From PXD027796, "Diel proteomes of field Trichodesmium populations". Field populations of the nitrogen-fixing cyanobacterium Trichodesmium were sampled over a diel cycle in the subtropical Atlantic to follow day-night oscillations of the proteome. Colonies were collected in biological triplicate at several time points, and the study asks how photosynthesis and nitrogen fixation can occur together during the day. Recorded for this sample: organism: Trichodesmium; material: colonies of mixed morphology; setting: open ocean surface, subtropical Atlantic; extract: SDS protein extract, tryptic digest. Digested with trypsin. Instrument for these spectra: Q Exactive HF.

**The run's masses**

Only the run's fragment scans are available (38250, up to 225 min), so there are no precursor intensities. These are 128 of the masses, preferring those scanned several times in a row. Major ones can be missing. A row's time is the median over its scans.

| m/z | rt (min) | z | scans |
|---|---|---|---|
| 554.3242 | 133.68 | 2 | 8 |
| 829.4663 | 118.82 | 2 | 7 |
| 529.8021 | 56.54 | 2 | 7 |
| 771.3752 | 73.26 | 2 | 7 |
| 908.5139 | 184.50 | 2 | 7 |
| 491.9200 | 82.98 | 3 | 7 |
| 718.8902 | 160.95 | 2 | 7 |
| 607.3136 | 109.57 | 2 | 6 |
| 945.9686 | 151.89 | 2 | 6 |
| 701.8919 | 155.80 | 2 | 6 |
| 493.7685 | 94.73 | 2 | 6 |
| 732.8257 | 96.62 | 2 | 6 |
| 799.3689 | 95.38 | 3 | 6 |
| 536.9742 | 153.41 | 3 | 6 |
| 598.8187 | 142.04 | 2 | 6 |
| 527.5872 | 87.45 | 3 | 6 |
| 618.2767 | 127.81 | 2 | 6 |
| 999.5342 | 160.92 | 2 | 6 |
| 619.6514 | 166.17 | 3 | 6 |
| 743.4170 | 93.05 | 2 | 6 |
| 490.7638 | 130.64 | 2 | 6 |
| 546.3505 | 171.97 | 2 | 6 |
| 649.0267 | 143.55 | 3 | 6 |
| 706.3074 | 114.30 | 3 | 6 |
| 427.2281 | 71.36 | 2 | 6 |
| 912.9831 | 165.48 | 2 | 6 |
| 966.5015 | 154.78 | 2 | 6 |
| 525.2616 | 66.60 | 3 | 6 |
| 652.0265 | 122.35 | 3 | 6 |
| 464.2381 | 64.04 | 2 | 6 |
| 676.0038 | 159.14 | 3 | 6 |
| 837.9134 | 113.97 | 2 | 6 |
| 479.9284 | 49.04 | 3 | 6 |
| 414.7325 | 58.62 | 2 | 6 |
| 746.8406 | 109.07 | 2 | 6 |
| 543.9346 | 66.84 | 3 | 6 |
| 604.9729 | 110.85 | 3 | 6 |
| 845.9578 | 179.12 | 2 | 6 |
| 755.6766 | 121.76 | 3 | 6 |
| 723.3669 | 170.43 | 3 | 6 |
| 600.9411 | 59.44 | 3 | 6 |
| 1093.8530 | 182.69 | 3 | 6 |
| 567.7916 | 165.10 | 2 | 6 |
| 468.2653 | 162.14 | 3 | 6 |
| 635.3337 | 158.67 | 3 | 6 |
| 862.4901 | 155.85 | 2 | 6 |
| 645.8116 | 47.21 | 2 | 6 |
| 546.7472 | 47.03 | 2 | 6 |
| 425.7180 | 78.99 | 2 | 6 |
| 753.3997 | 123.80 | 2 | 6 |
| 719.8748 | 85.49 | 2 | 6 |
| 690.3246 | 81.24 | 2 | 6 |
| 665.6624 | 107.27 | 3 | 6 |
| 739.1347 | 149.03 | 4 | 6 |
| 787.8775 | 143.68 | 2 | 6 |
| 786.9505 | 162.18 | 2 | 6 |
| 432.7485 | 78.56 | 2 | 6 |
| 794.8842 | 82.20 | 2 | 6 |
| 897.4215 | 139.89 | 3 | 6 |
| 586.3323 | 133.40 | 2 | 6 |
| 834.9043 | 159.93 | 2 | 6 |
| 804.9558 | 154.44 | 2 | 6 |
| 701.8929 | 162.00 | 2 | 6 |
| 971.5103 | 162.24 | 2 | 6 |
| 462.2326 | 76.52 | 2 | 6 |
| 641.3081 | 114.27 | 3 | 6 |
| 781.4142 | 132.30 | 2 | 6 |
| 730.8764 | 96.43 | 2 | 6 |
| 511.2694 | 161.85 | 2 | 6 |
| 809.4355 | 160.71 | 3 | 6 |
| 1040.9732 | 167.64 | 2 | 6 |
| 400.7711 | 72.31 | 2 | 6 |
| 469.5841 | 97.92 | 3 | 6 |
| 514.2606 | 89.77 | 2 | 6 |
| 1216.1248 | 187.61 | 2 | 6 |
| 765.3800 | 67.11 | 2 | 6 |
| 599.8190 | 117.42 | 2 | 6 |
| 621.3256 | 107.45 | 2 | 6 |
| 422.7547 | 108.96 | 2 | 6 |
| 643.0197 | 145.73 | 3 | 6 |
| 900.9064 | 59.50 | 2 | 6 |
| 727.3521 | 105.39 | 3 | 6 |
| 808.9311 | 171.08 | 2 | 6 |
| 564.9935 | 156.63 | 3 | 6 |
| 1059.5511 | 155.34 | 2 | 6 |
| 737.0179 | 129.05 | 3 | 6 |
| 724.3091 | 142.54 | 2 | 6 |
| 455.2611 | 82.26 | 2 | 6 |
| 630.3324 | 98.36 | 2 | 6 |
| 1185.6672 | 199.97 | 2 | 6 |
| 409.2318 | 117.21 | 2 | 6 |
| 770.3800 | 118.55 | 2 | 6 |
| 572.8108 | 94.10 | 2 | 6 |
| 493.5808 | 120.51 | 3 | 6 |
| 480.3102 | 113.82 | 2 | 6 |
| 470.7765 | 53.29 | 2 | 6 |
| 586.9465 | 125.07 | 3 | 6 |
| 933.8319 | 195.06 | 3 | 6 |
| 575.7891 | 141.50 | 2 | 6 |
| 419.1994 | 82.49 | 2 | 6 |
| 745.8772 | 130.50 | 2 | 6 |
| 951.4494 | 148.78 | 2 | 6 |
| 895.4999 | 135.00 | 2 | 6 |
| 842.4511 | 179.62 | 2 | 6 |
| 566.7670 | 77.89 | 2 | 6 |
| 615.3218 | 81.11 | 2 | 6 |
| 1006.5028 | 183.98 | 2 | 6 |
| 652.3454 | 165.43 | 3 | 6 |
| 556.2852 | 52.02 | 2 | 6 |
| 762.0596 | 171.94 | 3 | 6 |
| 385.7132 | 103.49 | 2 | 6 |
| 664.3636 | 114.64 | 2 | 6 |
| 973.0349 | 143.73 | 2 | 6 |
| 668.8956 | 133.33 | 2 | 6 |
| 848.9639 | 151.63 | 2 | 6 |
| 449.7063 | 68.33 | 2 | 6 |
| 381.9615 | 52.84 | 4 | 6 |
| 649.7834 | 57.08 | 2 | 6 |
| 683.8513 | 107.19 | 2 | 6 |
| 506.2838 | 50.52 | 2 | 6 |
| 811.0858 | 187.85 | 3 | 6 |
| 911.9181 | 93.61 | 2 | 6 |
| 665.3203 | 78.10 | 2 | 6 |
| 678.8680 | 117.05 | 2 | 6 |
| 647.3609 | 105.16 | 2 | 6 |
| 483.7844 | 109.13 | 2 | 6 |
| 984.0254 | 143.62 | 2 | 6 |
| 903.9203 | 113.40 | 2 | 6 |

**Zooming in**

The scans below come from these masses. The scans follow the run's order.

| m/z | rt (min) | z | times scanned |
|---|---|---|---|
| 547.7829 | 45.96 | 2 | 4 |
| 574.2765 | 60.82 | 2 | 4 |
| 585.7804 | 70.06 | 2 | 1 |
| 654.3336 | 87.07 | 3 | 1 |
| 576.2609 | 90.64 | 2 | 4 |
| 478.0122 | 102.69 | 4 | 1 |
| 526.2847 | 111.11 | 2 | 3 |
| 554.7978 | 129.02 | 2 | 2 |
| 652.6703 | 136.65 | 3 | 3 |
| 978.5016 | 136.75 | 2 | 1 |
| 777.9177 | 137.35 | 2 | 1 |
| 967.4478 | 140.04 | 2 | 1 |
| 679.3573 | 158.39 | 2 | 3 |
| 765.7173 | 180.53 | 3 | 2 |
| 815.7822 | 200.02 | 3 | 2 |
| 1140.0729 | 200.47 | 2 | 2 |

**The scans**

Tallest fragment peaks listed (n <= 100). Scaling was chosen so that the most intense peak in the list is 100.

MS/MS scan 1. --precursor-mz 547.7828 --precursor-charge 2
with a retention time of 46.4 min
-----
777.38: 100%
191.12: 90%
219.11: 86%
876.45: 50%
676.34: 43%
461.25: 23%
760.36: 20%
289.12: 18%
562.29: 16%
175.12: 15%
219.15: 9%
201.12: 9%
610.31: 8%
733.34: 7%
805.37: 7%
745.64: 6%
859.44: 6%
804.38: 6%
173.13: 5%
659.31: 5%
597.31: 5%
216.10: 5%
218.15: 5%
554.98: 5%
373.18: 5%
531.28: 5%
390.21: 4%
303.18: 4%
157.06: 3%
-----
Peptide candidates:
- AFVTNTASQR - 0.99
Ion assignments: 777.38 [y7]; 191.12 [a2]; 219.11 [b2]; 876.45 [y8]; 676.34 [y6]; 461.25 [y4]; 760.36 [y7-NH3]; 562.29 [y5]; 175.12 [y1]; 201.12 [VT internal]; 173.13 [VT-CO internal]; 659.31 [y6-NH3]; 216.10 [TN internal]; 373.18 [y3-NH3]; 390.21 [y3]; 303.18 [y2]

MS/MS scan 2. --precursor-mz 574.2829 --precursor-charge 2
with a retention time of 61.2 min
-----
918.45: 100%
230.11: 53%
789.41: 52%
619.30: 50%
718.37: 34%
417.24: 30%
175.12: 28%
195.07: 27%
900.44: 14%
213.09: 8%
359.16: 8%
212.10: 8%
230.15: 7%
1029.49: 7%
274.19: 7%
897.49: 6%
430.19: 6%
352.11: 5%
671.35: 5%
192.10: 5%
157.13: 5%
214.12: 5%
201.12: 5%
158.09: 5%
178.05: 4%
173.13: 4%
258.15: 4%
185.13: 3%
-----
Peptide candidates:
- TQEAVSDLER - 0.99
Ion assignments: 918.45 [y8]; 230.11 [b2]; 789.41 [y7]; 619.30 [y5]; 718.37 [y6]; 417.24 [y3]; 175.12 [y1]; 900.44 [y8-H2O]; 213.09 [b2-NH3]; 359.16 [b3]; 212.10 [b2-H2O]; 1029.49 [y9-NH3]; 430.19 [b4]; 158.09 [y1-NH3]; 258.15 [AVS internal]

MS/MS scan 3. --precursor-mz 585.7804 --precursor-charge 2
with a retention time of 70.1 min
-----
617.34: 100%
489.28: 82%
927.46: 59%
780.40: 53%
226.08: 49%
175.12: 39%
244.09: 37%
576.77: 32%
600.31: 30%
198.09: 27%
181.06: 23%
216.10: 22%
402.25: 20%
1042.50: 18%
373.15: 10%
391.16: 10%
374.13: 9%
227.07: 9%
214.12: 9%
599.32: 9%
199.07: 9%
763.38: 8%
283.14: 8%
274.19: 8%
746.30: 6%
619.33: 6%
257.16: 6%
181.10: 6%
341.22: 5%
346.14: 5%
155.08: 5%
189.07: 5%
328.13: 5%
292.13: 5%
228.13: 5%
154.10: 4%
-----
Peptide candidates:
- QDFYQSQVR - 0.99
Ion assignments: 617.34 [y5]; 489.28 [y4]; 927.46 [y7]; 780.40 [y6]; 226.08 [b2-H2O]; 175.12 [y1]; 244.09 [b2]; 576.77 [prec-H2O++]; 600.31 [y5-NH3]; 216.10 [a2]; 402.25 [y3]; 1042.50 [y8]; 373.15 [b3-H2O]; 391.16 [b3]; 374.13 [b3-NH3]; 227.07 [b2-NH3]; 599.32 [y5-H2O]; 763.38 [y6-NH3]; 274.19 [y2]; 257.16 [y2-NH3]; 292.13 [YQ internal]; 228.13 [QV internal]

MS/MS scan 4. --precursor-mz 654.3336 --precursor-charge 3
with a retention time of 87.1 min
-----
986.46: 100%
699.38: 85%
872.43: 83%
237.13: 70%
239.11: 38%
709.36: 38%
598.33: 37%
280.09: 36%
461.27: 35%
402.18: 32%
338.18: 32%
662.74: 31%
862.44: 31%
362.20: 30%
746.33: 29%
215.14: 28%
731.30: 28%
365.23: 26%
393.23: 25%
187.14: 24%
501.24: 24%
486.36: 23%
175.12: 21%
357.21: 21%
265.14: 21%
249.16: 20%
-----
Peptide candidates:
- GVVHTTGGYNLYTHVTNK - 0.99
Ion assignments: 986.46 [b10]; 699.38 [y6]; 872.43 [b9]; 237.13 [VH internal]; 239.11 [HT internal]; 709.36 [b8]; 598.33 [y5]; 461.27 [y4]; 402.18 [YTH internal]; 338.18 [VHT internal]; 862.44 [y7]; 362.20 [y3]; 365.23 [a4]; 393.23 [b4]; 501.24 [YTHV internal]

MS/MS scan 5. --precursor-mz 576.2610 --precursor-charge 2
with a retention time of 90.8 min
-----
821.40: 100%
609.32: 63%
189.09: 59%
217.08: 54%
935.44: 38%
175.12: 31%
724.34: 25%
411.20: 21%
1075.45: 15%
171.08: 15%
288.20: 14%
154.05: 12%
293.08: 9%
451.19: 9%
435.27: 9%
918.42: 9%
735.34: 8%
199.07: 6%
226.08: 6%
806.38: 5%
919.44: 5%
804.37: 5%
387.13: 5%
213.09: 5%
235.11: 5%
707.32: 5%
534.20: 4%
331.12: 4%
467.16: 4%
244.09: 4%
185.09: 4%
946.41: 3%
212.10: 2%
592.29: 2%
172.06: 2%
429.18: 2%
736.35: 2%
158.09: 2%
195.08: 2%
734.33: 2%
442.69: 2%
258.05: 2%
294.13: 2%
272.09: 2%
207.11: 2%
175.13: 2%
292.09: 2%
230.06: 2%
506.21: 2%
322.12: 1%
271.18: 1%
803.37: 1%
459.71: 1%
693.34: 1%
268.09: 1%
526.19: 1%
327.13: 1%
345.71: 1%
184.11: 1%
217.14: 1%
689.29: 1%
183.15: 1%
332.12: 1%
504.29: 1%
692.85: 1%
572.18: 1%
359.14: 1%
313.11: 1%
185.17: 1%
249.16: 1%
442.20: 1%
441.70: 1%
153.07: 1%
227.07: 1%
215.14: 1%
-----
Peptide candidates:
- SENPDC[Propionamide]FIR - 0.90
Ion assignments: 821.40 [y6]; 609.32 [y4]; 189.09 [a2]; 217.08 [b2]; 935.44 [y7]; 175.12 [y1]; 724.34 [y5]; 411.20 [y6++]; 288.20 [y2]; 435.27 [y3]; 918.42 [y7-NH3]; 199.07 [b2-H2O]; 226.08 [EN-H2O internal]; 804.37 [y6-NH3]; 387.13 [PDC[Propionamide] internal]; 213.09 [PD internal]; 707.32 [y5-NH3]; 534.20 [PDC[Propionamide]F internal]; 331.12 [b3]; 244.09 [EN internal]; 185.09 [PD-CO internal]; 212.10 [NP internal]; 592.29 [y4-NH3]; 158.09 [y1-NH3]; 294.13 [C[Propionamide]F-CO internal]; 322.12 [C[Propionamide]F internal]; 271.18 [y2-NH3]; 459.71 [y7-NH3++]; 327.13 [NPD internal]; 184.11 [NP-CO internal]; 313.11 [b3-H2O]

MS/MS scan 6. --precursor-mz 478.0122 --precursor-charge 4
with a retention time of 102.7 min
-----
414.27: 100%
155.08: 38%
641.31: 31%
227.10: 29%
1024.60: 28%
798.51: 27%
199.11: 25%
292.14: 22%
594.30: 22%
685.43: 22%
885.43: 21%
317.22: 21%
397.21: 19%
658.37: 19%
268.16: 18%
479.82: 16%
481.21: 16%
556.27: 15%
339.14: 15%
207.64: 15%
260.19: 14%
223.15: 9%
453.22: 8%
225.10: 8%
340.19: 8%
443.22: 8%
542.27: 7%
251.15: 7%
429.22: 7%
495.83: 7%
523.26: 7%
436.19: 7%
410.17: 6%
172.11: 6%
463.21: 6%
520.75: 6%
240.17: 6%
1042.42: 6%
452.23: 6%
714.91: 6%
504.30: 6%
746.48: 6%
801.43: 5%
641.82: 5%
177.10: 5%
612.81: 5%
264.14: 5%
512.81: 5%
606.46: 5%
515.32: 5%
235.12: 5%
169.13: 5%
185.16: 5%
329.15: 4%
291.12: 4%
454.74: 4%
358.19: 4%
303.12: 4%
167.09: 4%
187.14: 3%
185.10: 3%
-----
Peptide candidates: no peptide assigned

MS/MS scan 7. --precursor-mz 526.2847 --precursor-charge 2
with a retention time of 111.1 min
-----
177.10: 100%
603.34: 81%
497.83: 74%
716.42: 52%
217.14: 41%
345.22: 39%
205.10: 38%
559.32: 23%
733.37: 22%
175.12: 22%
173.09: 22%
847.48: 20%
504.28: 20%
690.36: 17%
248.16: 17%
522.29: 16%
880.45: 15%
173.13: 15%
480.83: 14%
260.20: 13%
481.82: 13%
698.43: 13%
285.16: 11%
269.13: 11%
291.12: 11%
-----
Peptide candidates:
- GFMIVNAATK - 0.99
Ion assignments: 177.10 [a2]; 603.34 [y6]; 716.42 [y7]; 205.10 [b2]; 733.37 [b7]; 173.09 [AT internal]; 847.48 [y8]; 504.28 [y5]; 248.16 [y2]; 285.16 [VNA internal]

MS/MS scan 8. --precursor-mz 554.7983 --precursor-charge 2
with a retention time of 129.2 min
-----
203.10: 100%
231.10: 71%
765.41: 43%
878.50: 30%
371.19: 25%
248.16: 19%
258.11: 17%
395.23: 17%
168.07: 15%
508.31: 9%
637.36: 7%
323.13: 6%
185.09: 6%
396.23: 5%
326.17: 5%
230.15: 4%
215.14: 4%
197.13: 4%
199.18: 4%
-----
Peptide candidates:
- TELGAELFTK - 0.99
Ion assignments: 203.10 [a2]; 231.10 [b2]; 765.41 [y7]; 878.50 [y8]; 371.19 [ELGA internal]; 248.16 [y2]; 258.11 [GAE internal]; 395.23 [y3]; 508.31 [y4]; 637.36 [y5]; 326.17 [b3-H2O]; 230.15 [y2-H2O]

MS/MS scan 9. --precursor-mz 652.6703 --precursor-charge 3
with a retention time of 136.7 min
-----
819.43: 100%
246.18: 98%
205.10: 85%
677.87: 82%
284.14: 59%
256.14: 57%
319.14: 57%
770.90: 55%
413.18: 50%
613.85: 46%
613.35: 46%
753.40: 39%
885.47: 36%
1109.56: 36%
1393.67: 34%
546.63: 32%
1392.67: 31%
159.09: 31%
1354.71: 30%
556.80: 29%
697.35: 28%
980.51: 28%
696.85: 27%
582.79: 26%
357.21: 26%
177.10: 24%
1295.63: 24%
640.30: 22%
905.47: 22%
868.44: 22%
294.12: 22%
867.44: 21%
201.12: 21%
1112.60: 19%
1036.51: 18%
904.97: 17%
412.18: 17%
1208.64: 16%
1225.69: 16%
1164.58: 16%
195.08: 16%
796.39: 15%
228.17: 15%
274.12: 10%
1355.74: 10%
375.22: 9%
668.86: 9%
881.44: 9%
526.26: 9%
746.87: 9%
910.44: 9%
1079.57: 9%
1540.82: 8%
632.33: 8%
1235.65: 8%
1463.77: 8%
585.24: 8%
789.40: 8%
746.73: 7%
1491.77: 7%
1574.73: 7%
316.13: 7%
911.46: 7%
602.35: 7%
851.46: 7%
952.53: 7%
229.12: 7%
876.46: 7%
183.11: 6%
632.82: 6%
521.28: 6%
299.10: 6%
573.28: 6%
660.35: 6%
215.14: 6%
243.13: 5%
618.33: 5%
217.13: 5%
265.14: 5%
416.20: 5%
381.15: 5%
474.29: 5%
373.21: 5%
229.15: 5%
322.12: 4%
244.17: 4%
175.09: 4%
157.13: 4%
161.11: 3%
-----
Peptide candidates:
- FGNPWEIARPGEQVEVK - 0.99
Ion assignments: 819.43 [y14++]; 246.18 [y2]; 205.10 [b2]; 677.87 [y12++]; 284.14 [PW internal]; 256.14 [PW-CO internal]; 319.14 [b3]; 770.90 [y13++]; 413.18 [PWE internal]; 613.85 [y11++ M+1]; 613.35 [y11++]; 753.40 [PWEIAR internal]; 885.47 [y8]; 546.63 [y14+++]; 159.09 [imm W]; 1354.71 [y12]; 556.80 [y10++]; 357.21 [y3-H2O]; 177.10 [a2]; 905.47 [b16++]; 868.44 [y8-NH3]; 867.44 [y15-H2O++]; 201.12 [VE-CO internal]; 1112.60 [y10]; 904.97 [y16++]; 412.18 [PGEQ internal]; 1208.64 [y11-NH3]; 1225.69 [y11]; 228.17 [y2-H2O]; 375.22 [y3]; 668.86 [y12-H2O++]; 526.26 [PWEI internal]; 1540.82 [y13]; 585.24 [b5-NH3]; 316.13 [WE internal]; 602.35 [y5]; 229.12 [VE internal]; 876.46 [y15++]; 521.28 [y9++]; 215.14 [EI-CO internal]; 243.13 [EI internal]; 416.20 [b4]; 474.29 [y4]; 229.15 [y2-NH3]

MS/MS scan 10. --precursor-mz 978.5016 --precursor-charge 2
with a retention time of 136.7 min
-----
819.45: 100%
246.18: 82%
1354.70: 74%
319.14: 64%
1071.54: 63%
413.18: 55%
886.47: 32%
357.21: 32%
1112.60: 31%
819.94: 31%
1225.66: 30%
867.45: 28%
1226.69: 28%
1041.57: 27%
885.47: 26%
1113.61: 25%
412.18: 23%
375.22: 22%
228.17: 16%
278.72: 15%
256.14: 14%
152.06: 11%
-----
The same neutral mass as scan 9, in a different charge state and at about the same time. The peaks in common include that scan's b3, y2, y3, y8 and y10.
Peptide candidates:
- FGNPWEIARPGEQVEVK - 0.90
Ion assignments: 246.18 [y2]; 319.14 [b3]; 1071.54 [b9]; 413.18 [PWE internal]; 357.21 [y3-H2O]; 1112.60 [y10]; 1041.57 [y9]; 885.47 [y8]; 412.18 [PGEQ internal]; 375.22 [y3]; 228.17 [y2-H2O]

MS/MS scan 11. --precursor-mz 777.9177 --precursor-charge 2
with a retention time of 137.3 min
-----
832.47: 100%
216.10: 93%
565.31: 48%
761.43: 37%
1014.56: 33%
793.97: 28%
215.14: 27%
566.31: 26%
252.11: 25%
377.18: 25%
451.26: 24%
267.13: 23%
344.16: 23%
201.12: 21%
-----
Peptide candidates:
- ITVHNPVALSQQFT - 0.90
Ion assignments: 832.47 [b8]; 216.10 [SQ internal]; 565.31 [b5]; 761.43 [b7]; 1014.56 [b10-H2O]; 215.14 [b2]; 252.11 [HN internal]; 377.18 [y3-H2O]; 451.26 [b4]; 267.13 [y2]; 344.16 [SQQ internal]; 201.12 [TV internal]

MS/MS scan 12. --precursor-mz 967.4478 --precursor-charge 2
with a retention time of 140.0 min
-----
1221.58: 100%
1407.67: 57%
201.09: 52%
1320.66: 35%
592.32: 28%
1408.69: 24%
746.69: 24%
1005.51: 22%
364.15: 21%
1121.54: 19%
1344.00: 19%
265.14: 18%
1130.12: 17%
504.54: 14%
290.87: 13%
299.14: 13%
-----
Peptide candidates:
- AEYYSVTDNEAVAAFQR - 0.90
Ion assignments: 1221.58 [y11]; 1407.67 [y13]; 201.09 [b2]; 1320.66 [y12]; 592.32 [y5]; 1005.51 [y9]; 364.15 [b3]

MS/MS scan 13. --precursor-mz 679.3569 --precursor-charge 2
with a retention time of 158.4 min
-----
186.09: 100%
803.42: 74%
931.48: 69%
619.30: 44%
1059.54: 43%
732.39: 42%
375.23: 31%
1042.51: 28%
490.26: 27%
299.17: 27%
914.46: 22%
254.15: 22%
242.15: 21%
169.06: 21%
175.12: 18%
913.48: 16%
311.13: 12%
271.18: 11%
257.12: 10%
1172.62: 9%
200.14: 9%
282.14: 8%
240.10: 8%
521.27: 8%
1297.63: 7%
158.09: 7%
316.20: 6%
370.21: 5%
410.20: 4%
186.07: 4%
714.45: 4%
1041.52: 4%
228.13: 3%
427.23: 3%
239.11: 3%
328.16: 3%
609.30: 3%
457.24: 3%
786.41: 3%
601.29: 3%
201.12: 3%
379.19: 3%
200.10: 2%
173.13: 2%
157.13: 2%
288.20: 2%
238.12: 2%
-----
Peptide candidates:
- ANIQQAIEDSLR - 0.99
Ion assignments: 186.09 [b2]; 803.42 [y7]; 931.48 [y8]; 619.30 [y5]; 1059.54 [y9]; 732.39 [y6]; 375.23 [y3]; 1042.51 [y9-NH3]; 490.26 [y4]; 299.17 [b3]; 914.46 [y8-NH3]; 242.15 [IQ internal]; 169.06 [b2-NH3]; 175.12 [y1]; 913.48 [y8-H2O]; 271.18 [a3]; 257.12 [QQ internal]; 1172.62 [y10]; 200.14 [NI-CO internal]; 282.14 [b3-NH3]; 521.27 [y9-H2O++]; 158.09 [a2]; 370.21 [IQQ internal]; 410.20 [b4-NH3]; 1041.52 [y9-H2O]; 228.13 [NI internal]; 427.23 [b4]; 328.16 [QQA internal]; 609.30 [b6-NH3]; 457.24 [y8-H2O++]; 601.29 [y5-H2O]; 201.12 [SL internal]; 200.10 [QA internal]; 173.13 [SL-CO internal]; 288.20 [y2]

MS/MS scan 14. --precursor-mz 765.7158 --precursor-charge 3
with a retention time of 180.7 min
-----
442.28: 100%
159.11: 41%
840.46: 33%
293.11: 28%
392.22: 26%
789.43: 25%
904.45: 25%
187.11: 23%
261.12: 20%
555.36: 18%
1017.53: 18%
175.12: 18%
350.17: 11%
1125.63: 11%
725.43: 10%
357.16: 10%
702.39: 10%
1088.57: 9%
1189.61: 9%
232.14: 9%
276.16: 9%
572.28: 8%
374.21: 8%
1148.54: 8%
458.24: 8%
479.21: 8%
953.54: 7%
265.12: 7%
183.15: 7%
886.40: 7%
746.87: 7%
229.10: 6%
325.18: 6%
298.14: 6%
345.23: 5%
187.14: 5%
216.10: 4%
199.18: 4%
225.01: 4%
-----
Peptide candidates:
- SVYEPMQTGITAIDSM[Oxidation]IPIGR - 0.99
Ion assignments: 442.28 [y4]; 159.11 [a2]; 840.46 [y8-CH4SO]; 293.11 [YE internal]; 789.43 [y7]; 904.45 [y8]; 187.11 [b2]; 261.12 [M[Oxidation]I internal]; 555.36 [y5]; 1017.53 [y9]; 175.12 [y1]; 350.17 [b3]; 1125.63 [y11-CH4SO]; 725.43 [y7-CH4SO]; 357.16 [PMQ internal]; 702.39 [y6]; 1088.57 [y10]; 1189.61 [y11]; 232.14 [y2]; 479.21 [b4]; 953.54 [y9-CH4SO]; 265.12 [YE-CO internal]; 229.10 [PM internal]; 345.23 [y3]

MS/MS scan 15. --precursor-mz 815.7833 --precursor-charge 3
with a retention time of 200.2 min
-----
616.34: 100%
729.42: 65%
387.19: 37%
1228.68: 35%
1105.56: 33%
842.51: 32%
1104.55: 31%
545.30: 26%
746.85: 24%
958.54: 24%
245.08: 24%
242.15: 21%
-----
Peptide candidates:
- IQVEHPVTEAITGLDLIAEQIR - 0.90
Ion assignments: 616.34 [y5]; 729.42 [y6]; 387.19 [TGLD internal]; 1228.68 [y11]; 1105.56 [b10 M+1]; 842.51 [y7]; 1104.55 [b10]; 545.30 [y4]; 242.15 [b2]

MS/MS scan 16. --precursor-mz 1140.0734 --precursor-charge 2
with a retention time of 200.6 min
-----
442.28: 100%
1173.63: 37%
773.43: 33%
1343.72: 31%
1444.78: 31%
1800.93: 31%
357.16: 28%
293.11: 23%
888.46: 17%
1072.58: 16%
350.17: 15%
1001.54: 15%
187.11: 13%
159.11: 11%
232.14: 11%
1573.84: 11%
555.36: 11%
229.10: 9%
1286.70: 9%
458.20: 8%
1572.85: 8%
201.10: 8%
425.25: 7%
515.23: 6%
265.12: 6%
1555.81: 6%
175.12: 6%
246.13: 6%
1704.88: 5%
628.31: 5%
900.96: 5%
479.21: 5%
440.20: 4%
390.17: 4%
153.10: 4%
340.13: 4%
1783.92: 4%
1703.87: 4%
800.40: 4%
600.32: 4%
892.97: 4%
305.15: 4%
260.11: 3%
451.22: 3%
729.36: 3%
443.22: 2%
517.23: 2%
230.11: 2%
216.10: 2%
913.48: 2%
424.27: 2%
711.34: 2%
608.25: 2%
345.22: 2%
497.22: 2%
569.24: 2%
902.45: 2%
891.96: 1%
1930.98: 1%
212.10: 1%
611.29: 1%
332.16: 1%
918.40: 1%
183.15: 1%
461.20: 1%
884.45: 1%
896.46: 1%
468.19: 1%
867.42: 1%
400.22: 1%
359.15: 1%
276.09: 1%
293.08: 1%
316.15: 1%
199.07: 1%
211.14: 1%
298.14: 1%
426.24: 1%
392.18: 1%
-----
Against scan 14, the neutral mass is about 15.99 Da lighter. Recurring here: scan 14's b2, b3, b4, y1, y2, y3, y4 and y5. Shifted by that mass: scan 14's y7 to 773.43, y8 to 888.46, y9 to 1001.54, y10 to 1072.58, y11 to 1173.63.
Peptide candidates:
- SVYEPMQTGITAIDSMIPIGR - 0.99
Ion assignments: 442.28 [y4]; 1173.63 [y11]; 773.43 [y7]; 1343.72 [y13]; 1444.78 [y14]; 1800.93 [y17]; 357.16 [PMQ internal]; 293.11 [YE internal]; 888.46 [y8]; 1072.58 [y10]; 350.17 [b3]; 1001.54 [y9]; 187.11 [b2]; 159.11 [a2]; 232.14 [y2]; 1573.84 [y15 M+1]; 555.36 [y5]; 229.10 [PM internal]; 1286.70 [y12]; 458.20 [PMQT internal]; 1572.85 [y15]; 201.10 [PM-CO internal]; 425.25 [y4-NH3]; 515.23 [PMQTG internal]; 265.12 [YE-CO internal]; 1555.81 [y15-NH3]; 175.12 [y1]; 1704.88 [y16 M+1]; 628.31 [PMQTGI internal]; 900.96 [y17++]; 479.21 [b4]; 390.17 [YEP internal]; 1703.87 [y16]; 260.11 [MQ internal]; 451.22 [a4]; 230.11 [QT internal]; 424.27 [y4-H2O]; 345.22 [y3]; 891.96 [y17-H2O++]; 212.10 [QT-H2O internal]; 332.16 [b3-H2O]; 918.40 [b8-H2O]; 183.15 [IP-CO internal]; 461.20 [b4-H2O]; 400.22 [QTGI internal]; 316.15 [IDS internal]; 211.14 [IP internal]; 298.14 [IDS-H2O internal]; 392.18 [VYE internal]

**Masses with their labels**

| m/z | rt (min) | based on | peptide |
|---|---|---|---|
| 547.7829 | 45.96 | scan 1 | AFVTNTASQR |
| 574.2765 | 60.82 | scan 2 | TQEAVSDLER |
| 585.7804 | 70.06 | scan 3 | QDFYQSQVR |
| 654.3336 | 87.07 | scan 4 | GVVHTTGGYNLYTHVTNK |
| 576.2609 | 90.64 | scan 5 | SENPDC[Propionamide]FIR |
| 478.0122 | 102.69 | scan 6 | unlabelled |
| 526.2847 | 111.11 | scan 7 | GFMIVNAATK |
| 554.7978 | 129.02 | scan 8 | TELGAELFTK |
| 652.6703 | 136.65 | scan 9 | FGNPWEIARPGEQVEVK |
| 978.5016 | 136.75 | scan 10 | FGNPWEIARPGEQVEVK |
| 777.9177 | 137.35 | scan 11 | ITVHNPVALSQQFT |
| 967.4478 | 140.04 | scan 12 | AEYYSVTDNEAVAAFQR |
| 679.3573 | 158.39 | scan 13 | ANIQQAIEDSLR |
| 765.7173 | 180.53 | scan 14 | SVYEPMQTGITAIDSM[Oxidation]IPIGR |
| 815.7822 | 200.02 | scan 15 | IQVEHPVTEAITGLDLIAEQIR |
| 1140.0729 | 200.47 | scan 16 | SVYEPMQTGITAIDSMIPIGR |